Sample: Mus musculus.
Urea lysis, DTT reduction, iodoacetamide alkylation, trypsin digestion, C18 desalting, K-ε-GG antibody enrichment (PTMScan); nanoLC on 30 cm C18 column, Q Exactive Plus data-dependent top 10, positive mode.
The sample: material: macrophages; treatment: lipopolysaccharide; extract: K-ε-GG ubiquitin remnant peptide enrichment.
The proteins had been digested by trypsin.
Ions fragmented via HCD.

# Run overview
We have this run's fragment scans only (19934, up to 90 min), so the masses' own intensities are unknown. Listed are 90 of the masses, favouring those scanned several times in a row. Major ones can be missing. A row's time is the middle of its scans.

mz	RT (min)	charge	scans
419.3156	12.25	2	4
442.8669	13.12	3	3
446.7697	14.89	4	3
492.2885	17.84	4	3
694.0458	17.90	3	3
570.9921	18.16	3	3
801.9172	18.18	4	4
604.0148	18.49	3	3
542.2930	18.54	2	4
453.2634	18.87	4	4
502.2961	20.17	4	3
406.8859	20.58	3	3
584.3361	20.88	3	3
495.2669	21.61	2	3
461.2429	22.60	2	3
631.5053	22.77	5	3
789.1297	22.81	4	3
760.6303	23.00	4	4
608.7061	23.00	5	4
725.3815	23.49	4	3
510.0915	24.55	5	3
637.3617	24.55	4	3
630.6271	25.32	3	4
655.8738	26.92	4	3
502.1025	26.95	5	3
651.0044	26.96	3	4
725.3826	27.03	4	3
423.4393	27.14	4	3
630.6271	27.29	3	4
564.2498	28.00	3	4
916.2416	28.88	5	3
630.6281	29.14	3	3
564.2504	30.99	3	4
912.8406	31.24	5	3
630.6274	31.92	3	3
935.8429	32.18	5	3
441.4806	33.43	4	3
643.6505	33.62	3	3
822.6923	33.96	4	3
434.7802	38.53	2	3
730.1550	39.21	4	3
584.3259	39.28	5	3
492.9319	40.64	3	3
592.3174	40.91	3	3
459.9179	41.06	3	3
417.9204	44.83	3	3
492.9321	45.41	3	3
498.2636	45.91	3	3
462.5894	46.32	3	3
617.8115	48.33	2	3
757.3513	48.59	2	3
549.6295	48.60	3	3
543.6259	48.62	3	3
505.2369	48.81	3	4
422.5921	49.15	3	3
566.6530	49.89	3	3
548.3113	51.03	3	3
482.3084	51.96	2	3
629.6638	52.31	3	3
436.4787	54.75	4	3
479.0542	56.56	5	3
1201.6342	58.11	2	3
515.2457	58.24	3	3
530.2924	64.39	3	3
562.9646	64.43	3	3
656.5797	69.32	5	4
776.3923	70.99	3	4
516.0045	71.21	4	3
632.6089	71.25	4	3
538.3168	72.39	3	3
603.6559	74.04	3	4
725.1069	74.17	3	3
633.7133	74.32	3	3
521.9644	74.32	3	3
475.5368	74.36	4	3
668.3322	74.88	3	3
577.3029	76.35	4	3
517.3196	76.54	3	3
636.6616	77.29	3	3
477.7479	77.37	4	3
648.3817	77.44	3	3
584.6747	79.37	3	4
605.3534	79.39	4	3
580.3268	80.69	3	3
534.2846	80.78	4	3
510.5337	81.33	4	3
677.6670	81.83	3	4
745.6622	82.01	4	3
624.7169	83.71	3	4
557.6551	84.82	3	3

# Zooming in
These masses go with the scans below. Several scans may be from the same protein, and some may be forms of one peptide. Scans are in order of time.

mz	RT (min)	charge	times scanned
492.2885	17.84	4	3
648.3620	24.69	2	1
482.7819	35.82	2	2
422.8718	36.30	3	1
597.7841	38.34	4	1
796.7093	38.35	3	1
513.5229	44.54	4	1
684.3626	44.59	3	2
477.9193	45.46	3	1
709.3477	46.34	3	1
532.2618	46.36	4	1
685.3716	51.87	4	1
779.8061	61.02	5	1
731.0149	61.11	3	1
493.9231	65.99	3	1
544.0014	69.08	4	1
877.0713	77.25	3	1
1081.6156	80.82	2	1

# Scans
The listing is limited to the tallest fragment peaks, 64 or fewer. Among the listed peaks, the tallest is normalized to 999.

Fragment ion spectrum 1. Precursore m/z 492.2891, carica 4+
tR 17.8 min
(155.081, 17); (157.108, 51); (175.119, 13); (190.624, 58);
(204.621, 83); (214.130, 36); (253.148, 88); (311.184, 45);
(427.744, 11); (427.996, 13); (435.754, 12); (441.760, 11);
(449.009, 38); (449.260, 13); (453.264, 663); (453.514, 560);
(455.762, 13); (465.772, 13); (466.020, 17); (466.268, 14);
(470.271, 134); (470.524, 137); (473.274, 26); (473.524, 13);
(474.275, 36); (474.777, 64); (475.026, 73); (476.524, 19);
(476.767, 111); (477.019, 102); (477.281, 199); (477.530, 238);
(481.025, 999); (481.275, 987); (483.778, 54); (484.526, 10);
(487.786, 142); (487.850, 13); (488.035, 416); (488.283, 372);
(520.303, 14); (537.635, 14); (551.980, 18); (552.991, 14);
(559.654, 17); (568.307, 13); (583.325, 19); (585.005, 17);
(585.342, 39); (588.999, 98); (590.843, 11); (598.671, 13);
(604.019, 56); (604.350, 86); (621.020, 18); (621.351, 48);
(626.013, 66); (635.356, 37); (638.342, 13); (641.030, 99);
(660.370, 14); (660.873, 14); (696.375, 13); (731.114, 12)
First choice: not identified

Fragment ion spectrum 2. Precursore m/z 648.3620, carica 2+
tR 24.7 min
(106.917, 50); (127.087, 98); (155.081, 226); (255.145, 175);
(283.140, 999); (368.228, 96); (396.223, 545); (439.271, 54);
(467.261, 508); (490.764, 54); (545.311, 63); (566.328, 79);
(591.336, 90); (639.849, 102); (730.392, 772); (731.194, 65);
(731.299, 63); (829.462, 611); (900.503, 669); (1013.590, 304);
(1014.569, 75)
First choice: ANPLPGSLQRSR
Certainty: 0.35
Annotation:
(106.917, 50) <unassigned>; (127.087, 98) <int. PG-CO>; (155.081, 226) <int. PG>; (255.145, 175) <a3>;
(283.140, 999) <b3>; (368.228, 96) <a4>; (396.223, 545) <b4>; (439.271, 54) <unassigned>;
(467.261, 508) <unassigned>; (490.764, 54) <unassigned>; (545.311, 63) <unassigned>; (566.328, 79) <unassigned>;
(591.336, 90) <unassigned>; (639.849, 102) <precursor-NH3^2>; (730.392, 772) <unassigned>; (731.194, 65) <unassigned>;
(731.299, 63) <unassigned>; (829.462, 611) <unassigned>; (900.503, 669) <y8>; (1013.590, 304) <y9>;
(1014.569, 75) <unassigned>

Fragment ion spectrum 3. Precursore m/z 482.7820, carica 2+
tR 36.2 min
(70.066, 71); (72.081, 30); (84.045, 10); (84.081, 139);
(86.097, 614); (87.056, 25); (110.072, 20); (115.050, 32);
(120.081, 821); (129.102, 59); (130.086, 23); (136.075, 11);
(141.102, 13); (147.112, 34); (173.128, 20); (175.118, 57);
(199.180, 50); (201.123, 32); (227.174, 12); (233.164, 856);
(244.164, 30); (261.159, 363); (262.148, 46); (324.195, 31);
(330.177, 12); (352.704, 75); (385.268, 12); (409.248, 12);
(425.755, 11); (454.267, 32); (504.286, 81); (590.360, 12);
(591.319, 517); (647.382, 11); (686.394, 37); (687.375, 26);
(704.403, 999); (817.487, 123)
First choice: FLLSK(gg)SR
Certainty: 0.95
Annotation:
(70.066, 71) <unassigned>; (72.081, 30) <unassigned>; (84.045, 10) <unassigned>; (84.081, 139) <unassigned>;
(86.097, 614) <imm(L/I)>; (87.056, 25) <unassigned>; (110.072, 20) <unassigned>; (115.050, 32) <unassigned>;
(120.081, 821) <imm(F)>; (129.102, 59) <unassigned>; (130.086, 23) <unassigned>; (136.075, 11) <unassigned>;
(141.102, 13) <unassigned>; (147.112, 34) <unassigned>; (173.128, 20) <int. LS-CO>; (175.118, 57) <y1>;
(199.180, 50) <int. LL-CO>; (201.123, 32) <int. LS>; (227.174, 12) <int. LL>; (233.164, 856) <a2>;
(244.164, 30) <unassigned>; (261.159, 363) <b2>; (262.148, 46) <y2>; (324.195, 31) <unassigned>;
(330.177, 12) <int. SK(gg)>; (352.704, 75) <y5^2>; (385.268, 12) <unassigned>; (409.248, 12) <y6^2>;
(425.755, 11) <unassigned>; (454.267, 32) <unassigned>; (504.286, 81) <y3>; (590.360, 12) <unassigned>;
(591.319, 517) <y4>; (647.382, 11) <unassigned>; (686.394, 37) <unassigned>; (687.375, 26) <y5-NH3>;
(704.403, 999) <y5>; (817.487, 123) <y6>

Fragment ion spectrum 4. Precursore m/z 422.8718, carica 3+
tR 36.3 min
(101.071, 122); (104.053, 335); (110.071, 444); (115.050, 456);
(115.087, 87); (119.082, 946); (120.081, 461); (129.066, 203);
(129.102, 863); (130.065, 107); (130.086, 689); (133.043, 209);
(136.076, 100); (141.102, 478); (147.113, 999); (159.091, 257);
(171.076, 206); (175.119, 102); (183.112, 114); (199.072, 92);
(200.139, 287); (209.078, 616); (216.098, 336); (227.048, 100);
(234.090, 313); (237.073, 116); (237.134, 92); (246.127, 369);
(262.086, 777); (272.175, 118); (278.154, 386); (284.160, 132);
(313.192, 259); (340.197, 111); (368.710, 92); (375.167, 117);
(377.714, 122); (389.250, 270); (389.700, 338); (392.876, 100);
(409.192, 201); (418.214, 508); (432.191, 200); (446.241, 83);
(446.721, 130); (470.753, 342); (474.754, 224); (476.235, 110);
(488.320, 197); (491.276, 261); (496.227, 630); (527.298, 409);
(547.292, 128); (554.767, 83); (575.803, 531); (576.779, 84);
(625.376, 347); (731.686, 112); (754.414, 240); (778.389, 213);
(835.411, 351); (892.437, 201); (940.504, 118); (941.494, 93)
First choice: TC(cam)LGPK(gg)SMMK
Certainty: 0.99
Annotation:
(101.071, 122) <unassigned>; (104.053, 335) <imm(M)>; (110.071, 444) <unassigned>; (115.050, 456) <unassigned>;
(115.087, 87) <unassigned>; (119.082, 946) <unassigned>; (120.081, 461) <unassigned>; (129.066, 203) <unassigned>;
(129.102, 863) <y1-H2O>; (130.065, 107) <unassigned>; (130.086, 689) <y1-NH3>; (133.043, 209) <imm(C(cam))>;
(136.076, 100) <unassigned>; (141.102, 478) <unassigned>; (147.113, 999) <y1>; (159.091, 257) <unassigned>;
(171.076, 206) <unassigned>; (175.119, 102) <unassigned>; (183.112, 114) <unassigned>; (199.072, 92) <unassigned>;
(200.139, 287) <unassigned>; (209.078, 616) <unassigned>; (216.098, 336) <unassigned>; (227.048, 100) <unassigned>;
(234.090, 313) <a2>; (237.073, 116) <unassigned>; (237.134, 92) <unassigned>; (246.127, 369) <unassigned>;
(262.086, 777) <b2>; (272.175, 118) <unassigned>; (278.154, 386) <y2>; (284.160, 132) <unassigned>;
(313.192, 259) <unassigned>; (340.197, 111) <unassigned>; (368.710, 92) <unassigned>; (375.167, 117) <b3>;
(377.714, 122) <unassigned>; (389.250, 270) <unassigned>; (389.700, 338) <unassigned>; (392.876, 100) <unassigned>;
(409.192, 201) <y3>; (418.214, 508) <y6^2>; (432.191, 200) <b4>; (446.241, 83) <unassigned>;
(446.721, 130) <y7^2>; (470.753, 342) <unassigned>; (474.754, 224) <unassigned>; (476.235, 110) <unassigned>;
(488.320, 197) <unassigned>; (491.276, 261) <unassigned>; (496.227, 630) <y4>; (527.298, 409) <unassigned>;
(547.292, 128) <unassigned>; (554.767, 83) <unassigned>; (575.803, 531) <unassigned>; (576.779, 84) <unassigned>;
(625.376, 347) <unassigned>; (731.686, 112) <unassigned>; (754.414, 240) <unassigned>; (778.389, 213) <unassigned>;
(835.411, 351) <y6>; (892.437, 201) <y7>; (940.504, 118) <unassigned>; (941.494, 93) <unassigned>

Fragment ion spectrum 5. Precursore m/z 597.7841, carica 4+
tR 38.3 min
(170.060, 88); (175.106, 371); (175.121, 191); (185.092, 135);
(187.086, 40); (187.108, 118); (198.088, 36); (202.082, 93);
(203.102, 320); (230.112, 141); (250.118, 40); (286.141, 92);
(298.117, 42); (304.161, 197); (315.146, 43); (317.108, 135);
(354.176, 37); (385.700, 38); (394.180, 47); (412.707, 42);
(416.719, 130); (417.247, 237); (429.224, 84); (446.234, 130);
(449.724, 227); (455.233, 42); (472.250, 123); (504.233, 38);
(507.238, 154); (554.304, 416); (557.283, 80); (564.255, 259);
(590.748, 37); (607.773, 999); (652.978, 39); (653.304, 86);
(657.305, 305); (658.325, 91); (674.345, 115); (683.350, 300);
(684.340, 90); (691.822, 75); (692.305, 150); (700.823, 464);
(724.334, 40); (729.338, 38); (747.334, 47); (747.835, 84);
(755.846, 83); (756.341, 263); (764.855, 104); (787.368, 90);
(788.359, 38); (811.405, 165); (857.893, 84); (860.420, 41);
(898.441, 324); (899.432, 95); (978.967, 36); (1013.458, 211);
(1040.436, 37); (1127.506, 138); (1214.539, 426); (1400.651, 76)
First choice: TTTQK(gg)WQSVSNDSQEHLER
Certainty: 0.99
Annotation:
(170.060, 88) <unassigned>; (175.106, 371) <a2>; (175.121, 191) <y1>; (185.092, 135) <b2-H2O>;
(187.086, 40) <unassigned>; (187.108, 118) <int. SV>; (198.088, 36) <unassigned>; (202.082, 93) <int. SN>;
(203.102, 320) <b2>; (230.112, 141) <int. TQ>; (250.118, 40) <unassigned>; (286.141, 92) <b3-H2O>;
(298.117, 42) <unassigned>; (304.161, 197) <y2>; (315.146, 43) <int. WQ>; (317.108, 135) <int. SND>;
(354.176, 37) <unassigned>; (385.700, 38) <unassigned>; (394.180, 47) <unassigned>; (412.707, 42) <unassigned>;
(416.719, 130) <unassigned>; (417.247, 237) <y3>; (429.224, 84) <int. K(gg)W>; (446.234, 130) <unassigned>;
(449.724, 227) <y7^2>; (455.233, 42) <unassigned>; (472.250, 123) <int. TQK(gg)>; (504.233, 38) <unassigned>;
(507.238, 154) <y8^2>; (554.304, 416) <y4>; (557.283, 80) <int. QK(gg)W>; (564.255, 259) <y9^2>;
(590.748, 37) <unassigned>; (607.773, 999) <y10^2>; (652.978, 39) <y15^3>; (653.304, 86) <unassigned>;
(657.305, 305) <y11^2>; (658.325, 91) <unassigned>; (674.345, 115) <b5>; (683.350, 300) <y5>;
(684.340, 90) <unassigned>; (691.822, 75) <y12-H2O^2>; (692.305, 150) <y12-NH3^2>; (700.823, 464) <y12^2>;
(724.334, 40) <unassigned>; (729.338, 38) <y17^3>; (747.334, 47) <unassigned>; (747.835, 84) <unassigned>;
(755.846, 83) <y13-H2O^2>; (756.341, 263) <y13-NH3^2>; (764.855, 104) <y13^2>; (787.368, 90) <unassigned>;
(788.359, 38) <unassigned>; (811.405, 165) <y6>; (857.893, 84) <y14^2>; (860.420, 41) <b6>;
(898.441, 324) <y7>; (899.432, 95) <unassigned>; (978.967, 36) <y15^2>; (1013.458, 211) <y8>;
(1040.436, 37) <unassigned>; (1127.506, 138) <y9>; (1214.539, 426) <y10>; (1400.651, 76) <y12>

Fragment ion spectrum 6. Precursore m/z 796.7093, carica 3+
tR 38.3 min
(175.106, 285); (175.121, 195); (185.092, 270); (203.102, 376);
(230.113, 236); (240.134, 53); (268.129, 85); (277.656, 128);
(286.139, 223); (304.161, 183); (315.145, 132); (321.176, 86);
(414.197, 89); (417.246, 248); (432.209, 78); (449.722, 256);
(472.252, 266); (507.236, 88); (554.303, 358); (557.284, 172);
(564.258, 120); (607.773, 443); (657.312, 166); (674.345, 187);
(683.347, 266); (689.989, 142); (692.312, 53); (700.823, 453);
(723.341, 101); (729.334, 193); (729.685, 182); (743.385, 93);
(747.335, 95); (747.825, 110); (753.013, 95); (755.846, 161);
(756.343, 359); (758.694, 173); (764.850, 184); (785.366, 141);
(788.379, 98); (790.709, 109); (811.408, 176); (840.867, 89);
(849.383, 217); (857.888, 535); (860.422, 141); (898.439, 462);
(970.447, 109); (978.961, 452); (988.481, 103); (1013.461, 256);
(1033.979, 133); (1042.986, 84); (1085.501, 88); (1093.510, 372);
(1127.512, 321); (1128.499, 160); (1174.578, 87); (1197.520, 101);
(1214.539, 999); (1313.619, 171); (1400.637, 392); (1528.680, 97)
Same neutral mass as scan 5, at another charge and at about the same time. Shared peaks include scan 5's y10, y10^2, y11^2, y12, y12^2, y13^2, y14^2 and y15^2.
First choice: TTTQK(gg)WQSVSNDSQEHLER
Certainty: 0.99
Annotation:
(175.106, 285) <a2>; (175.121, 195) <y1>; (185.092, 270) <b2-H2O>; (203.102, 376) <b2>;
(230.113, 236) <int. TQ>; (240.134, 53) <unassigned>; (268.129, 85) <unassigned>; (277.656, 128) <y4^2>;
(286.139, 223) <b3-H2O>; (304.161, 183) <y2>; (315.145, 132) <int. WQ>; (321.176, 86) <unassigned>;
(414.197, 89) <b4-H2O>; (417.246, 248) <y3>; (432.209, 78) <b4>; (449.722, 256) <y7^2>;
(472.252, 266) <int. TQK(gg)>; (507.236, 88) <y8^2>; (554.303, 358) <y4>; (557.284, 172) <int. QK(gg)W>;
(564.258, 120) <y9^2>; (607.773, 443) <y10^2>; (657.312, 166) <y11^2>; (674.345, 187) <b5>;
(683.347, 266) <y5>; (689.989, 142) <unassigned>; (692.312, 53) <y12-NH3^2>; (700.823, 453) <y12^2>;
(723.341, 101) <unassigned>; (729.334, 193) <unassigned>; (729.685, 182) <unassigned>; (743.385, 93) <unassigned>;
(747.335, 95) <unassigned>; (747.825, 110) <unassigned>; (753.013, 95) <unassigned>; (755.846, 161) <y13-H2O^2>;
(756.343, 359) <y13-NH3^2>; (758.694, 173) <unassigned>; (764.850, 184) <y13^2>; (785.366, 141) <unassigned>;
(788.379, 98) <unassigned>; (790.709, 109) <precursor-H2O^3>; (811.408, 176) <y6>; (840.867, 89) <unassigned>;
(849.383, 217) <y14-NH3^2>; (857.888, 535) <y14^2>; (860.422, 141) <b6>; (898.439, 462) <y7>;
(970.447, 109) <y15-NH3^2>; (978.961, 452) <y15^2>; (988.481, 103) <b7>; (1013.461, 256) <y8>;
(1033.979, 133) <b17-H2O^2>; (1042.986, 84) <b17^2>; (1085.501, 88) <unassigned>; (1093.510, 372) <y17^2>;
(1127.512, 321) <y9>; (1128.499, 160) <unassigned>; (1174.578, 87) <b9>; (1197.520, 101) <y10-NH3>;
(1214.539, 999) <y10>; (1313.619, 171) <y11>; (1400.637, 392) <y12>; (1528.680, 97) <y13>

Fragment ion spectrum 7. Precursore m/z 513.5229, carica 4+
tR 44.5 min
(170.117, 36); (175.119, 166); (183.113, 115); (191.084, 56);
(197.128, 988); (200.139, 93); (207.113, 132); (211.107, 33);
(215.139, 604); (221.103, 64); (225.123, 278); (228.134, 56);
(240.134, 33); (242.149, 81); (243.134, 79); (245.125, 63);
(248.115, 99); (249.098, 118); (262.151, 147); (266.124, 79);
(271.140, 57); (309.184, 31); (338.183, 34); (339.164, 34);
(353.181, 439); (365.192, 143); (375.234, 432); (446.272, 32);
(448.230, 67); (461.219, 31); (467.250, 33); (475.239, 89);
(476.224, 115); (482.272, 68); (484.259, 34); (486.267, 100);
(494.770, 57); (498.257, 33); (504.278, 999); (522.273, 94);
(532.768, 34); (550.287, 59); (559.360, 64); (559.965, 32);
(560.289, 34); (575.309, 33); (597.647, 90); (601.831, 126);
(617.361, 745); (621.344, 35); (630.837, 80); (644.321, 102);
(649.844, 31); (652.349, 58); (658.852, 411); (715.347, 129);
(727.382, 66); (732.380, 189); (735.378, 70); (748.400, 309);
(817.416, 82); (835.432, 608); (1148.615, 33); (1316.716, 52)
First choice: EIQVQHPAAK(gg)SMIEISR
Certainty: 0.99
Annotation:
(170.117, 36) <unassigned>; (175.119, 166) <y1>; (183.113, 115) <unassigned>; (191.084, 56) <unassigned>;
(197.128, 988) <unassigned>; (200.139, 93) <int. QV-CO>; (207.113, 132) <unassigned>; (211.107, 33) <unassigned>;
(215.139, 604) <a2>; (221.103, 64) <unassigned>; (225.123, 278) <b2-H2O>; (228.134, 56) <int. QV>;
(240.134, 33) <int. PAA>; (242.149, 81) <int. IQ>; (243.134, 79) <b2>; (245.125, 63) <y2-NH3>;
(248.115, 99) <unassigned>; (249.098, 118) <unassigned>; (262.151, 147) <y2>; (266.124, 79) <int. QH>;
(271.140, 57) <unassigned>; (309.184, 31) <y5^2>; (338.183, 34) <unassigned>; (339.164, 34) <unassigned>;
(353.181, 439) <b3-H2O>; (365.192, 143) <int. VQH>; (375.234, 432) <y3>; (446.272, 32) <unassigned>;
(448.230, 67) <unassigned>; (461.219, 31) <int. K(gg)SM>; (467.250, 33) <unassigned>; (475.239, 89) <unassigned>;
(476.224, 115) <unassigned>; (482.272, 68) <int. PAAK(gg)>; (484.259, 34) <unassigned>; (486.267, 100) <y4-H2O>;
(494.770, 57) <unassigned>; (498.257, 33) <unassigned>; (504.278, 999) <y4>; (522.273, 94) <unassigned>;
(532.768, 34) <unassigned>; (550.287, 59) <unassigned>; (559.360, 64) <unassigned>; (559.965, 32) <unassigned>;
(560.289, 34) <unassigned>; (575.309, 33) <unassigned>; (597.647, 90) <unassigned>; (601.831, 126) <unassigned>;
(617.361, 745) <y5>; (621.344, 35) <unassigned>; (630.837, 80) <unassigned>; (644.321, 102) <unassigned>;
(649.844, 31) <y11-H2O^2>; (652.349, 58) <unassigned>; (658.852, 411) <y11^2>; (715.347, 129) <unassigned>;
(727.382, 66) <y12^2>; (732.380, 189) <unassigned>; (735.378, 70) <b6>; (748.400, 309) <y6>;
(817.416, 82) <y7-H2O>; (835.432, 608) <y7>; (1148.615, 33) <y9>; (1316.716, 52) <unassigned>

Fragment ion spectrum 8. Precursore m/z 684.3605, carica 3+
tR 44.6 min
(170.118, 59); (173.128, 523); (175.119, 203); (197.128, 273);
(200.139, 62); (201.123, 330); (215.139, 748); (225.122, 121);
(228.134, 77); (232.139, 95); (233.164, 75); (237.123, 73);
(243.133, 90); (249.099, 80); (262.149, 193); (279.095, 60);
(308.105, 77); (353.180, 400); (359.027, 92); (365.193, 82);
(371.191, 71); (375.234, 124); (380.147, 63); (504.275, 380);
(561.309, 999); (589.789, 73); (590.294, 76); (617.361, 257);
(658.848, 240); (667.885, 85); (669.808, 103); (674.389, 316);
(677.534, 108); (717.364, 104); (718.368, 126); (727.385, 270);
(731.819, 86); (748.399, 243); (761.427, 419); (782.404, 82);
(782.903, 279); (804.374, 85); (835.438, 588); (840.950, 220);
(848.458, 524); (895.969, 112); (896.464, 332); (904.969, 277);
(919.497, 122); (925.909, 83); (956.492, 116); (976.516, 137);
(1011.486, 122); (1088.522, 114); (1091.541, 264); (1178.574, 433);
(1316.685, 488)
The same neutral mass as scan 7, in a different charge state and at about the same time. The peaks in common include that scan's y2, y3, y4, y5, y6, y7, y11^2 and y12^2.
First choice: EIQVQHPAAK(gg)SMIEISR
Certainty: 0.99
Annotation:
(170.118, 59) <unassigned>; (173.128, 523) <int. IS-CO>; (175.119, 203) <y1>; (197.128, 273) <unassigned>;
(200.139, 62) <int. QV-CO>; (201.123, 330) <int. IS>; (215.139, 748) <a2>; (225.122, 121) <b2-H2O>;
(228.134, 77) <int. QV>; (232.139, 95) <unassigned>; (233.164, 75) <unassigned>; (237.123, 73) <unassigned>;
(243.133, 90) <b2>; (249.099, 80) <unassigned>; (262.149, 193) <y2>; (279.095, 60) <unassigned>;
(308.105, 77) <unassigned>; (353.180, 400) <b3-H2O>; (359.027, 92) <unassigned>; (365.193, 82) <int. VQH>;
(371.191, 71) <b3>; (375.234, 124) <y3>; (380.147, 63) <unassigned>; (504.275, 380) <y4>;
(561.309, 999) <unassigned>; (589.789, 73) <unassigned>; (590.294, 76) <unassigned>; (617.361, 257) <y5>;
(658.848, 240) <y11^2>; (667.885, 85) <unassigned>; (669.808, 103) <unassigned>; (674.389, 316) <unassigned>;
(677.534, 108) <unassigned>; (717.364, 104) <b6-H2O>; (718.368, 126) <y12-H2O^2>; (727.385, 270) <y12^2>;
(731.819, 86) <unassigned>; (748.399, 243) <y6>; (761.427, 419) <unassigned>; (782.404, 82) <y13-H2O^2>;
(782.903, 279) <y13-NH3^2>; (804.374, 85) <unassigned>; (835.438, 588) <y7>; (840.950, 220) <y14^2>;
(848.458, 524) <unassigned>; (895.969, 112) <y15-H2O^2>; (896.464, 332) <y15-NH3^2>; (904.969, 277) <y15^2>;
(919.497, 122) <unassigned>; (925.909, 83) <unassigned>; (956.492, 116) <b9-H2O>; (976.516, 137) <unassigned>;
(1011.486, 122) <unassigned>; (1088.522, 114) <unassigned>; (1091.541, 264) <unassigned>; (1178.574, 433) <unassigned>;
(1316.685, 488) <y11>

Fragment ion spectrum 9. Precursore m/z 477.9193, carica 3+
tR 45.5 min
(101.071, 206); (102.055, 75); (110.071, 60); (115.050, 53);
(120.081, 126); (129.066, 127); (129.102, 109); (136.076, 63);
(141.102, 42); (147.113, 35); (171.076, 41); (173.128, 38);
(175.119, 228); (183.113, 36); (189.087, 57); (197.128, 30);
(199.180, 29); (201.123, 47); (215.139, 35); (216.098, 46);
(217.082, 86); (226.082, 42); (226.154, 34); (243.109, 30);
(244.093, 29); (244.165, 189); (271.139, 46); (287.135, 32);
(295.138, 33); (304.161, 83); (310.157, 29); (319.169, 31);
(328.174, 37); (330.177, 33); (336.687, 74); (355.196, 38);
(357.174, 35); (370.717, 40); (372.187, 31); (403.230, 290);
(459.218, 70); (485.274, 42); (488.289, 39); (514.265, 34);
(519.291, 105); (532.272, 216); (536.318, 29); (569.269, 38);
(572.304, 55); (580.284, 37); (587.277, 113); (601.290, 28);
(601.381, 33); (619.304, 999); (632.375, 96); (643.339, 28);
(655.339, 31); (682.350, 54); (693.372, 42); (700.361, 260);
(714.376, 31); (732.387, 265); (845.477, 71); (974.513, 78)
First choice: GASK(gg)EILSEVER
Certainty: 0.99
Annotation:
(101.071, 206) <a2>; (102.055, 75) <imm(E)>; (110.071, 60) <unassigned>; (115.050, 53) <unassigned>;
(120.081, 126) <unassigned>; (129.066, 127) <b2>; (129.102, 109) <unassigned>; (136.076, 63) <unassigned>;
(141.102, 42) <unassigned>; (147.113, 35) <unassigned>; (171.076, 41) <unassigned>; (173.128, 38) <int. LS-CO>;
(175.119, 228) <y1>; (183.113, 36) <int. LS-H2O>; (189.087, 57) <int. SE-CO>; (197.128, 30) <unassigned>;
(199.180, 29) <unassigned>; (201.123, 47) <int. LS>; (215.139, 35) <unassigned>; (216.098, 46) <b3>;
(217.082, 86) <int. SE>; (226.082, 42) <unassigned>; (226.154, 34) <unassigned>; (243.109, 30) <unassigned>;
(244.093, 29) <unassigned>; (244.165, 189) <unassigned>; (271.139, 46) <unassigned>; (287.135, 32) <y2-NH3>;
(295.138, 33) <unassigned>; (304.161, 83) <y2>; (310.157, 29) <y5^2>; (319.169, 31) <unassigned>;
(328.174, 37) <unassigned>; (330.177, 33) <int. SK(gg)>; (336.687, 74) <unassigned>; (355.196, 38) <unassigned>;
(357.174, 35) <unassigned>; (370.717, 40) <unassigned>; (372.187, 31) <int. K(gg)E>; (403.230, 290) <y3>;
(459.218, 70) <int. SK(gg)E>; (485.274, 42) <int. K(gg)EI>; (488.289, 39) <unassigned>; (514.265, 34) <y4-H2O>;
(519.291, 105) <unassigned>; (532.272, 216) <y4>; (536.318, 29) <unassigned>; (569.269, 38) <b5-H2O>;
(572.304, 55) <int. SK(gg)EI>; (580.284, 37) <unassigned>; (587.277, 113) <b5>; (601.290, 28) <y5-H2O>;
(601.381, 33) <unassigned>; (619.304, 999) <y5>; (632.375, 96) <unassigned>; (643.339, 28) <y10-H2O^2>;
(655.339, 31) <unassigned>; (682.350, 54) <b6-H2O>; (693.372, 42) <unassigned>; (700.361, 260) <b6>;
(714.376, 31) <y6-H2O>; (732.387, 265) <y6>; (845.477, 71) <y7>; (974.513, 78) <y8>

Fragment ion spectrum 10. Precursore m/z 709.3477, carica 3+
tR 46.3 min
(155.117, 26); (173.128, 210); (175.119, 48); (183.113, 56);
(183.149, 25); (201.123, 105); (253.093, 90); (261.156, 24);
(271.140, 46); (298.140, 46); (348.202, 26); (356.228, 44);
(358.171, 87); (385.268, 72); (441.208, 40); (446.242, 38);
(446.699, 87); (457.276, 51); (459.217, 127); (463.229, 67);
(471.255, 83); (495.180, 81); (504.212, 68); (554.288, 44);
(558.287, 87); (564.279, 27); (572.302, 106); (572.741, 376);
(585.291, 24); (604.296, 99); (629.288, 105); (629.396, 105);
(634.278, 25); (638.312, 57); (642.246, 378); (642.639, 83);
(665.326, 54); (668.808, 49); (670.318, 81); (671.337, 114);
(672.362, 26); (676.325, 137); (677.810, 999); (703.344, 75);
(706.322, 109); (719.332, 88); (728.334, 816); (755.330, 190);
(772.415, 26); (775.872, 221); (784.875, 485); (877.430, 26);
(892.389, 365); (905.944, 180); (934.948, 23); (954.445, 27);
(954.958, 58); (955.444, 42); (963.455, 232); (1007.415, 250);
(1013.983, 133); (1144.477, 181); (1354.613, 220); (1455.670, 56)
First choice: VTDK(gg)LTPIHDHIFC(cam)C(cam)R
Certainty: 0.99
Annotation:
(155.117, 26) <unassigned>; (173.128, 210) <a2>; (175.119, 48) <y1>; (183.113, 56) <b2-H2O>;
(183.149, 25) <unassigned>; (201.123, 105) <b2>; (253.093, 90) <int. HD>; (261.156, 24) <unassigned>;
(271.140, 46) <unassigned>; (298.140, 46) <b3-H2O>; (348.202, 26) <int. PIH>; (356.228, 44) <int. K(gg)L>;
(358.171, 87) <int. DK(gg)>; (385.268, 72) <unassigned>; (441.208, 40) <int. TDK(gg)-H2O>; (446.242, 38) <unassigned>;
(446.699, 87) <y6^2>; (457.276, 51) <int. K(gg)LT>; (459.217, 127) <int. TDK(gg)>; (463.229, 67) <int. PIHD>;
(471.255, 83) <int. DK(gg)L>; (495.180, 81) <y3>; (504.212, 68) <y7^2>; (554.288, 44) <unassigned>;
(558.287, 87) <b4>; (564.279, 27) <unassigned>; (572.302, 106) <int. TDK(gg)L>; (572.741, 376) <y8^2>;
(585.291, 24) <unassigned>; (604.296, 99) <y13^3>; (629.288, 105) <y9^2>; (629.396, 105) <unassigned>;
(634.278, 25) <unassigned>; (638.312, 57) <unassigned>; (642.246, 378) <y4>; (642.639, 83) <y14^3>;
(665.326, 54) <unassigned>; (668.808, 49) <y10-H2O^2>; (670.318, 81) <unassigned>; (671.337, 114) <unassigned>;
(672.362, 26) <unassigned>; (676.325, 137) <y15^3>; (677.810, 999) <y10^2>; (703.344, 75) <precursor-H2O^3>;
(706.322, 109) <unassigned>; (719.332, 88) <y11-H2O^2>; (728.334, 816) <y11^2>; (755.330, 190) <y5>;
(772.415, 26) <b6>; (775.872, 221) <y12-H2O^2>; (784.875, 485) <y12^2>; (877.430, 26) <unassigned>;
(892.389, 365) <y6>; (905.944, 180) <y13^2>; (934.948, 23) <unassigned>; (954.445, 27) <y14-H2O^2>;
(954.958, 58) <unassigned>; (955.444, 42) <unassigned>; (963.455, 232) <y14^2>; (1007.415, 250) <y7>;
(1013.983, 133) <y15^2>; (1144.477, 181) <y8>; (1354.613, 220) <y10>; (1455.670, 56) <y11>

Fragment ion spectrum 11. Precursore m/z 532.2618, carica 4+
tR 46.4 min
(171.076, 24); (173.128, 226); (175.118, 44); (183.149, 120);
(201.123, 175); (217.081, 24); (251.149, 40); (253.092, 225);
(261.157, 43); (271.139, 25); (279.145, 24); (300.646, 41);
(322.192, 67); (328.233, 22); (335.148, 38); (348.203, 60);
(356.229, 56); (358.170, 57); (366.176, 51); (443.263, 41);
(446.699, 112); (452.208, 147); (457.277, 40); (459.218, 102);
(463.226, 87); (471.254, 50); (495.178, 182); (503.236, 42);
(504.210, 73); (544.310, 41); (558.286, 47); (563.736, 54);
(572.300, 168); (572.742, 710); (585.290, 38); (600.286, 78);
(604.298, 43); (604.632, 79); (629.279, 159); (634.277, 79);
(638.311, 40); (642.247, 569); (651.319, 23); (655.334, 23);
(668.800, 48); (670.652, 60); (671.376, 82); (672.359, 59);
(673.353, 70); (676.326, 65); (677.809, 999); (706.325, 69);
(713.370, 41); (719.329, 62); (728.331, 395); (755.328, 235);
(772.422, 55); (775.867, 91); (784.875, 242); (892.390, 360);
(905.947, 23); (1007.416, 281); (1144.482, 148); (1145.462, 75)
The same neutral mass as scan 10, at another charge and at about the same time. Shared peaks include that scan's y8^2, y9^2, y10^2, y11^2, y12^2, y13^2, y13^3 and y15^3.
First choice: VTDK(gg)LTPIHDHIFC(cam)C(cam)R
Certainty: 0.99
Annotation:
(171.076, 24) <unassigned>; (173.128, 226) <a2>; (175.118, 44) <y1>; (183.149, 120) <unassigned>;
(201.123, 175) <b2>; (217.081, 24) <int. TD>; (251.149, 40) <int. IH>; (253.092, 225) <int. HD>;
(261.157, 43) <int. IF>; (271.139, 25) <unassigned>; (279.145, 24) <unassigned>; (300.646, 41) <unassigned>;
(322.192, 67) <unassigned>; (328.233, 22) <int. K(gg)L-CO>; (335.148, 38) <y2>; (348.203, 60) <int. PIH>;
(356.229, 56) <int. K(gg)L>; (358.170, 57) <int. DK(gg)>; (366.176, 51) <int. IHD>; (443.263, 41) <unassigned>;
(446.699, 112) <y6^2>; (452.208, 147) <y10^3>; (457.277, 40) <int. K(gg)LT>; (459.218, 102) <int. TDK(gg)>;
(463.226, 87) <int. PIHD>; (471.254, 50) <int. DK(gg)L>; (495.178, 182) <y3>; (503.236, 42) <int. IHDH>;
(504.210, 73) <y7^2>; (544.310, 41) <unassigned>; (558.286, 47) <b4>; (563.736, 54) <y8-H2O^2>;
(572.300, 168) <int. TDK(gg)L>; (572.742, 710) <y8^2>; (585.290, 38) <unassigned>; (600.286, 78) <int. PIHDH>;
(604.298, 43) <y13^3>; (604.632, 79) <y13^3+i>; (629.279, 159) <y9^2>; (634.277, 79) <unassigned>;
(638.311, 40) <unassigned>; (642.247, 569) <y4>; (651.319, 23) <unassigned>; (655.334, 23) <unassigned>;
(668.800, 48) <y10-H2O^2>; (670.652, 60) <unassigned>; (671.376, 82) <b5>; (672.359, 59) <unassigned>;
(673.353, 70) <unassigned>; (676.326, 65) <y15^3>; (677.809, 999) <y10^2>; (706.325, 69) <unassigned>;
(713.370, 41) <int. PIHDHI>; (719.329, 62) <y11-H2O^2>; (728.331, 395) <y11^2>; (755.328, 235) <y5>;
(772.422, 55) <b6>; (775.867, 91) <y12-H2O^2>; (784.875, 242) <y12^2>; (892.390, 360) <y6>;
(905.947, 23) <y13^2>; (1007.416, 281) <y7>; (1144.482, 148) <y8>; (1145.462, 75) <unassigned>

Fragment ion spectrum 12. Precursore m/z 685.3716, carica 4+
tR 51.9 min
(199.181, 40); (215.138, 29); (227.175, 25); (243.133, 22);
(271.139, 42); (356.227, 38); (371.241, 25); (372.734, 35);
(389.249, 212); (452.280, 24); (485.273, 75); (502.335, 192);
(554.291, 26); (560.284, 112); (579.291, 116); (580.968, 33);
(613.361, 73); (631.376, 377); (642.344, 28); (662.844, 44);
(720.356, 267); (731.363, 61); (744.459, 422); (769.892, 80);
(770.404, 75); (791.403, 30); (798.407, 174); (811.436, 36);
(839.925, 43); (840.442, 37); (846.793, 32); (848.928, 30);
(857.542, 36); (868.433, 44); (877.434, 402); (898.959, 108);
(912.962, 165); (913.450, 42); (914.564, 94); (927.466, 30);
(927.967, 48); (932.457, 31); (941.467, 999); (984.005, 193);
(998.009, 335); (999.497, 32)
First choice: IVSRPEELREDDVGTGAGLLEIK(gg)K
Certainty: 0.99
Annotation:
(199.181, 40) <int. LL-CO>; (215.138, 29) <int. EL-CO>; (227.175, 25) <int. LL>; (243.133, 22) <int. EL>;
(271.139, 42) <unassigned>; (356.227, 38) <int. IK(gg)>; (371.241, 25) <y2-H2O>; (372.734, 35) <y5^2>;
(389.249, 212) <y2>; (452.280, 24) <unassigned>; (485.273, 75) <int. EIK(gg)>; (502.335, 192) <y3>;
(554.291, 26) <unassigned>; (560.284, 112) <unassigned>; (579.291, 116) <unassigned>; (580.968, 33) <unassigned>;
(613.361, 73) <y4-H2O>; (631.376, 377) <y4>; (642.344, 28) <unassigned>; (662.844, 44) <b11^2>;
(720.356, 267) <b12^2>; (731.363, 61) <unassigned>; (744.459, 422) <y5>; (769.892, 80) <b13^2>;
(770.404, 75) <unassigned>; (791.403, 30) <unassigned>; (798.407, 174) <b14^2>; (811.436, 36) <b7>;
(839.925, 43) <b15-H2O^2>; (840.442, 37) <unassigned>; (846.793, 32) <unassigned>; (848.928, 30) <b15^2>;
(857.542, 36) <y6>; (868.433, 44) <b16-H2O^2>; (877.434, 402) <b16^2>; (898.959, 108) <unassigned>;
(912.962, 165) <b17^2>; (913.450, 42) <unassigned>; (914.564, 94) <y7>; (927.466, 30) <unassigned>;
(927.967, 48) <unassigned>; (932.457, 31) <b18-H2O^2>; (941.467, 999) <b18^2>; (984.005, 193) <unassigned>;
(998.009, 335) <b19^2>; (999.497, 32) <unassigned>

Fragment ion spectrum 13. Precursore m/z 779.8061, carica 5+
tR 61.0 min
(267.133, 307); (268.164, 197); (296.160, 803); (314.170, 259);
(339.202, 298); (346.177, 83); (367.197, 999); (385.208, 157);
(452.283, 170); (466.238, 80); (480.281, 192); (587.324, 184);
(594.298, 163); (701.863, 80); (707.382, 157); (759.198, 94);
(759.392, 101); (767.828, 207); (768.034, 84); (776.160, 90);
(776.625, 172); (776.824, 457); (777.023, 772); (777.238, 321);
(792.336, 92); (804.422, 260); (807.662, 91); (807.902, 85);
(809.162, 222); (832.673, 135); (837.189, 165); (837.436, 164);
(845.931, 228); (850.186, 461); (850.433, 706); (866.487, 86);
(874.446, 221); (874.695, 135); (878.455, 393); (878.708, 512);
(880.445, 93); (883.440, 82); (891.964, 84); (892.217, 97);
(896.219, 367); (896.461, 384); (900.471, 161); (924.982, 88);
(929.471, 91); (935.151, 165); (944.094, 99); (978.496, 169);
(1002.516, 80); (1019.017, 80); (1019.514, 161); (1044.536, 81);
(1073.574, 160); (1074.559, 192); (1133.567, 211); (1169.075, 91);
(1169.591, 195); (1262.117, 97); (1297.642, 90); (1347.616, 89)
First choice: none found

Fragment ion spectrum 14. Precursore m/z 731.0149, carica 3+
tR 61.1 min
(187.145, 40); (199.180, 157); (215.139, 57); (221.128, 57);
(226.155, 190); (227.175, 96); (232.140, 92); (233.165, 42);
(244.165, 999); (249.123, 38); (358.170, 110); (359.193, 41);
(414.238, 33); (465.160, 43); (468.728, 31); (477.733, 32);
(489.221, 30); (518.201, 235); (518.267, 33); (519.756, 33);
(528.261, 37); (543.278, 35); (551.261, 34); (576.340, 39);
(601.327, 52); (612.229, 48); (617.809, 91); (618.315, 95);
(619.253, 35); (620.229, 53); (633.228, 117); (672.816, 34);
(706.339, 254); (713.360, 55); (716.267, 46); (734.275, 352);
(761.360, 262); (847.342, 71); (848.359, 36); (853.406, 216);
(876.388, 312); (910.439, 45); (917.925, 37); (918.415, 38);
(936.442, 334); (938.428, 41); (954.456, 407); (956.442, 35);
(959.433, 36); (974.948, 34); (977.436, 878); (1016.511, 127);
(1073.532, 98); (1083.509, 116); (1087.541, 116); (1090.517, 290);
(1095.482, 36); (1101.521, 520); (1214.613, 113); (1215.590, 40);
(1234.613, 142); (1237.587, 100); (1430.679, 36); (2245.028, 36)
First choice: KIGDEYFTFITDC(cam)K(gg)DPK
Certainty: 0.99
Annotation:
(187.145, 40) <int. IT-CO>; (199.180, 157) <unassigned>; (215.139, 57) <int. IT>; (221.128, 57) <int. FT-CO>;
(226.155, 190) <y2-H2O>; (227.175, 96) <unassigned>; (232.140, 92) <unassigned>; (233.165, 42) <unassigned>;
(244.165, 999) <y2>; (249.123, 38) <int. FT>; (358.170, 110) <int. K(gg)D>; (359.193, 41) <y3>;
(414.238, 33) <b4>; (465.160, 43) <int. GDEY>; (468.728, 31) <b8-H2O^2>; (477.733, 32) <b8^2>;
(489.221, 30) <y7^2>; (518.201, 235) <int. DC(cam)K(gg)>; (518.267, 33) <unassigned>; (519.756, 33) <unassigned>;
(528.261, 37) <unassigned>; (543.278, 35) <b5>; (551.261, 34) <b9^2>; (576.340, 39) <unassigned>;
(601.327, 52) <y4>; (612.229, 48) <unassigned>; (617.809, 91) <unassigned>; (618.315, 95) <unassigned>;
(619.253, 35) <int. TDC(cam)K(gg)>; (620.229, 53) <unassigned>; (633.228, 117) <int. DC(cam)K(gg)D>; (672.816, 34) <unassigned>;
(706.339, 254) <b6>; (713.360, 55) <unassigned>; (716.267, 46) <unassigned>; (734.275, 352) <unassigned>;
(761.360, 262) <y5>; (847.342, 71) <unassigned>; (848.359, 36) <unassigned>; (853.406, 216) <b7>;
(876.388, 312) <y6>; (910.439, 45) <unassigned>; (917.925, 37) <unassigned>; (918.415, 38) <unassigned>;
(936.442, 334) <b8-H2O>; (938.428, 41) <unassigned>; (954.456, 407) <b8>; (956.442, 35) <unassigned>;
(959.433, 36) <y7-H2O>; (974.948, 34) <unassigned>; (977.436, 878) <y7>; (1016.511, 127) <unassigned>;
(1073.532, 98) <a9>; (1083.509, 116) <b9-H2O>; (1087.541, 116) <unassigned>; (1090.517, 290) <y8>;
(1095.482, 36) <unassigned>; (1101.521, 520) <b9>; (1214.613, 113) <b10>; (1215.590, 40) <unassigned>;
(1234.613, 142) <unassigned>; (1237.587, 100) <y9>; (1430.679, 36) <b12>; (2245.028, 36) <unassigned>

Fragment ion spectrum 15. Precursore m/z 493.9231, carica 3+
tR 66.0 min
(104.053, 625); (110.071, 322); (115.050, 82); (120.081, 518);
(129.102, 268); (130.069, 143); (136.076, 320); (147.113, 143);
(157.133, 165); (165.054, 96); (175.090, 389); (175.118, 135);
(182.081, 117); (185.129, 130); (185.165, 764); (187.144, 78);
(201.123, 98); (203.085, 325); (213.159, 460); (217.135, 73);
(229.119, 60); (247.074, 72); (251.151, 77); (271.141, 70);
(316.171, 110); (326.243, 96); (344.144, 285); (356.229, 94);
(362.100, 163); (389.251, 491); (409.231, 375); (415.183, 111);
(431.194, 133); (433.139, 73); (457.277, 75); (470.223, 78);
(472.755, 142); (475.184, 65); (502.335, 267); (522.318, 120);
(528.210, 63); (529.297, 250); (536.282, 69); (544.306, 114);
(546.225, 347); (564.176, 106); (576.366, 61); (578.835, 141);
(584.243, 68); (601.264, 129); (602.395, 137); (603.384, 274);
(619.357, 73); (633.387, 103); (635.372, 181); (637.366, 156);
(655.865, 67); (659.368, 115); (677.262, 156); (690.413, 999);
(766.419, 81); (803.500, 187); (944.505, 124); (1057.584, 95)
First choice: MALDDMISTLK(gg)K
Certainty: 0.99
Annotation:
(104.053, 625) <imm(M)>; (110.071, 322) <unassigned>; (115.050, 82) <unassigned>; (120.081, 518) <unassigned>;
(129.102, 268) <y1-H2O>; (130.069, 143) <unassigned>; (136.076, 320) <unassigned>; (147.113, 143) <y1>;
(157.133, 165) <unassigned>; (165.054, 96) <unassigned>; (175.090, 389) <a2>; (175.118, 135) <unassigned>;
(182.081, 117) <unassigned>; (185.129, 130) <unassigned>; (185.165, 764) <unassigned>; (187.144, 78) <unassigned>;
(201.123, 98) <unassigned>; (203.085, 325) <b2>; (213.159, 460) <unassigned>; (217.135, 73) <unassigned>;
(229.119, 60) <unassigned>; (247.074, 72) <unassigned>; (251.151, 77) <unassigned>; (271.141, 70) <unassigned>;
(316.171, 110) <b3>; (326.243, 96) <unassigned>; (344.144, 285) <int. LDD>; (356.229, 94) <unassigned>;
(362.100, 163) <int. DDM>; (389.251, 491) <y2>; (409.231, 375) <unassigned>; (415.183, 111) <int. ALDD>;
(431.194, 133) <b4>; (433.139, 73) <unassigned>; (457.277, 75) <int. TLK(gg)>; (470.223, 78) <unassigned>;
(472.755, 142) <unassigned>; (475.184, 65) <int. LDDM>; (502.335, 267) <y3>; (522.318, 120) <unassigned>;
(528.210, 63) <b5-H2O>; (529.297, 250) <unassigned>; (536.282, 69) <unassigned>; (544.306, 114) <int. STLK(gg)>;
(546.225, 347) <b5>; (564.176, 106) <unassigned>; (576.366, 61) <unassigned>; (578.835, 141) <unassigned>;
(584.243, 68) <unassigned>; (601.264, 129) <unassigned>; (602.395, 137) <unassigned>; (603.384, 274) <y4>;
(619.357, 73) <unassigned>; (633.387, 103) <unassigned>; (635.372, 181) <unassigned>; (637.366, 156) <unassigned>;
(655.865, 67) <unassigned>; (659.368, 115) <unassigned>; (677.262, 156) <b6>; (690.413, 999) <y5>;
(766.419, 81) <unassigned>; (803.500, 187) <y6>; (944.505, 124) <unassigned>; (1057.584, 95) <unassigned>
Another precursor seems to contribute: LVLVLGDLHIPHR (3+), giving y1 175.118, b2 213.159, b3 326.243, y3 409.231, y4 522.318, y8 944.505, y9 1057.584

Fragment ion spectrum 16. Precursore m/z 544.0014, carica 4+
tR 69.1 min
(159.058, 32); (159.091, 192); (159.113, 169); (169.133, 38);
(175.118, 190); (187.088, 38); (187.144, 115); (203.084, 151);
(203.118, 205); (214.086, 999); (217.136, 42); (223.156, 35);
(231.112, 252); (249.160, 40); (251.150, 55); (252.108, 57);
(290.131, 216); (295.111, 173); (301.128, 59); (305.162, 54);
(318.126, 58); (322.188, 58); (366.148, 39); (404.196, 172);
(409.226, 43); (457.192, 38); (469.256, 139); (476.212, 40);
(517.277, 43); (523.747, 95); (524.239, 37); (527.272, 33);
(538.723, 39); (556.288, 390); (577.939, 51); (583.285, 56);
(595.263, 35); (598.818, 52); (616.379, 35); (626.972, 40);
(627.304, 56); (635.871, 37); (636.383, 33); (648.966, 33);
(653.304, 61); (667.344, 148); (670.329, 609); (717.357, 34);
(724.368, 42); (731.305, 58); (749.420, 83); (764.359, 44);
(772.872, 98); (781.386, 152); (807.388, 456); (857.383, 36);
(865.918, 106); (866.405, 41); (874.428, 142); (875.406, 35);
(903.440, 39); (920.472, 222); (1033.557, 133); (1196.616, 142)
First choice: FM(ox)MWNNHYILHNSFFR
Certainty: 0.95
Not ruled out: FMM(ox)WNNHYILHNSFFR (0.05)
The doubt is over which residue is modified.
Annotation (best match):
(159.058, 32) <unassigned>; (159.091, 192) <imm(W)>; (159.113, 169) <unassigned>; (169.133, 38) <unassigned>;
(175.118, 190) <y1>; (187.088, 38) <unassigned>; (187.144, 115) <unassigned>; (203.084, 151) <unassigned>;
(203.118, 205) <unassigned>; (214.086, 999) <unassigned>; (217.136, 42) <unassigned>; (223.156, 35) <int. LH-CO>;
(231.112, 252) <b2-CH4SO>; (249.160, 40) <unassigned>; (251.150, 55) <int. LH>; (252.108, 57) <int. NH>;
(290.131, 216) <int. MW-CO>; (295.111, 173) <b2>; (301.128, 59) <int. WN>; (305.162, 54) <y2-NH3>;
(318.126, 58) <int. MW>; (322.188, 58) <y2>; (366.148, 39) <unassigned>; (404.196, 172) <y6^2>;
(409.226, 43) <unassigned>; (457.192, 38) <unassigned>; (469.256, 139) <y3>; (476.212, 40) <unassigned>;
(517.277, 43) <y8^2>; (523.747, 95) <unassigned>; (524.239, 37) <unassigned>; (527.272, 33) <unassigned>;
(538.723, 39) <unassigned>; (556.288, 390) <y4>; (577.939, 51) <unassigned>; (583.285, 56) <y13^3>;
(595.263, 35) <unassigned>; (598.818, 52) <y9^2>; (616.379, 35) <unassigned>; (626.972, 40) <y14^3>;
(627.304, 56) <y14^3+i>; (635.871, 37) <unassigned>; (636.383, 33) <unassigned>; (648.966, 33) <unassigned>;
(653.304, 61) <y5-NH3>; (667.344, 148) <y10^2>; (670.329, 609) <y5>; (717.357, 34) <unassigned>;
(724.368, 42) <y11^2>; (731.305, 58) <unassigned>; (749.420, 83) <unassigned>; (764.359, 44) <unassigned>;
(772.872, 98) <y12-NH3^2>; (781.386, 152) <y12^2>; (807.388, 456) <y6>; (857.383, 36) <unassigned>;
(865.918, 106) <y13-NH3^2>; (866.405, 41) <unassigned>; (874.428, 142) <y13^2>; (875.406, 35) <unassigned>;
(903.440, 39) <y7-NH3>; (920.472, 222) <y7>; (1033.557, 133) <y8>; (1196.616, 142) <y9>

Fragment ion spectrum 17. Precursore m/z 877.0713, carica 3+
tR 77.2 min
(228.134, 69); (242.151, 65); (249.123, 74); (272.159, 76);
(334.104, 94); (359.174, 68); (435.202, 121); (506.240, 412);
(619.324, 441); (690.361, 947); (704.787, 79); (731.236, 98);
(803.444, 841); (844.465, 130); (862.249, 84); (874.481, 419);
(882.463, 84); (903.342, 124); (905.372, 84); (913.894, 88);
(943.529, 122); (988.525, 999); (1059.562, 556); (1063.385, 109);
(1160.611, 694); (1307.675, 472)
First choice: EGM(ox)TK(gg)DEC(cam)LQFTANALALAMER
Certainty: 0.99
Annotation:
(228.134, 69) <unassigned>; (242.151, 65) <int. LQ>; (249.123, 74) <int. FT>; (272.159, 76) <unassigned>;
(334.104, 94) <b3>; (359.174, 68) <unassigned>; (435.202, 121) <y3>; (506.240, 412) <y4>;
(619.324, 441) <y5>; (690.361, 947) <y6>; (704.787, 79) <unassigned>; (731.236, 98) <unassigned>;
(803.444, 841) <y7>; (844.465, 130) <unassigned>; (862.249, 84) <unassigned>; (874.481, 419) <y8>;
(882.463, 84) <unassigned>; (903.342, 124) <unassigned>; (905.372, 84) <b15-NH3^2>; (913.894, 88) <b15^2>;
(943.529, 122) <unassigned>; (988.525, 999) <y9>; (1059.562, 556) <y10>; (1063.385, 109) <b8-H2O>;
(1160.611, 694) <y11>; (1307.675, 472) <y12>

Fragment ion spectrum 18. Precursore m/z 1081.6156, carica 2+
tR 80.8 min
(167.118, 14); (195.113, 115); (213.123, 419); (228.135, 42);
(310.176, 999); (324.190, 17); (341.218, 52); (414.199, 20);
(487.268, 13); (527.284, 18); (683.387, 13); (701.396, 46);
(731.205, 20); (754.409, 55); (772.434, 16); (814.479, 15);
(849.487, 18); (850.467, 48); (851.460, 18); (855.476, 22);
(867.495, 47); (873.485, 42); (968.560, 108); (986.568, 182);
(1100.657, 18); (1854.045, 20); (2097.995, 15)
First choice: QVLLGDQIPK(gg)FTIATLPPP
Certainty: 0.90
Annotation:
(167.118, 14) <unassigned>; (195.113, 115) <y2-H2O>; (213.123, 419) <y2>; (228.135, 42) <b2>;
(310.176, 999) <y3>; (324.190, 17) <b3-NH3>; (341.218, 52) <b3>; (414.199, 20) <int. LGDQ>;
(487.268, 13) <int. PK(gg)F>; (527.284, 18) <unassigned>; (683.387, 13) <unassigned>; (701.396, 46) <int. PK(gg)FTI>;
(731.205, 20) <unassigned>; (754.409, 55) <b7>; (772.434, 16) <int. PK(gg)FTIA>; (814.479, 15) <unassigned>;
(849.487, 18) <b8-H2O>; (850.467, 48) <b8-NH3>; (851.460, 18) <unassigned>; (855.476, 22) <unassigned>;
(867.495, 47) <b8>; (873.485, 42) <unassigned>; (968.560, 108) <unassigned>; (986.568, 182) <unassigned>;
(1100.657, 18) <unassigned>; (1854.045, 20) <unassigned>; (2097.995, 15) <unassigned>

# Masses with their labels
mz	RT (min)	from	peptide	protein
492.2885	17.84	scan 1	no label	-
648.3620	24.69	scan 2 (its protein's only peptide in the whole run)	ANPLPGSLQRSR (only a guess)	Clasp2, if the peptide is right (rests on one peptide)
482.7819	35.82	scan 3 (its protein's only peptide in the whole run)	FLLSK(gg)SR	Slc2a6 (rests on one peptide)
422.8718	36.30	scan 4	TC(cam)LGPK(gg)SMMK	Cct3
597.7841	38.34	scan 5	TTTQK(gg)WQSVSNDSQEHLER	Tiparp
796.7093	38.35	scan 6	TTTQK(gg)WQSVSNDSQEHLER	Tiparp
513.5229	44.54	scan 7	EIQVQHPAAK(gg)SMIEISR	Cct3
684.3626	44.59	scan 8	EIQVQHPAAK(gg)SMIEISR	Cct3
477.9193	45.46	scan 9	GASK(gg)EILSEVER	Cct3
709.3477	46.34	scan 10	VTDK(gg)LTPIHDHIFC(cam)C(cam)R	Psmb6
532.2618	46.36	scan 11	VTDK(gg)LTPIHDHIFC(cam)C(cam)R	Psmb6
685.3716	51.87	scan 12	IVSRPEELREDDVGTGAGLLEIK(gg)K	Cct3
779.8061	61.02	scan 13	no label	-
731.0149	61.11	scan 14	KIGDEYFTFITDC(cam)K(gg)DPK	Cct3
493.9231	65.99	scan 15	MALDDMISTLK(gg)K	Cct3
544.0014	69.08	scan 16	FM(ox)MWNNHYILHNSFFR (site uncertain)	Tiparp
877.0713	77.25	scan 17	EGM(ox)TK(gg)DEC(cam)LQFTANALALAMER	Psmb6
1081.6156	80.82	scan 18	QVLLGDQIPK(gg)FTIATLPPP	Psmb6

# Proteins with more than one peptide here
- Scans 4, 7, 8, 9, 12, 14 and 15: 6 peptides of T-complex protein 1 subunit gamma (Cct3, P80318). These scans cover residues 39-48, 69-85, 128-139, 331-370 and 378-389 of its 545 residues.
- Scans 5, 6 and 16: 2 peptides of Protein mono-ADP-ribosyltransferase TIPARP (Tiparp, Q8C1B2). These scans cover residues 274-292 and 382-397 of its 657 residues.
- Scans 10, 11, 17 and 18: 3 peptides of Proteasome subunit beta type-6 (Psmb6, Q60692). These scans cover residues 63-78, 178-199 and 220-238 of its 238 residues.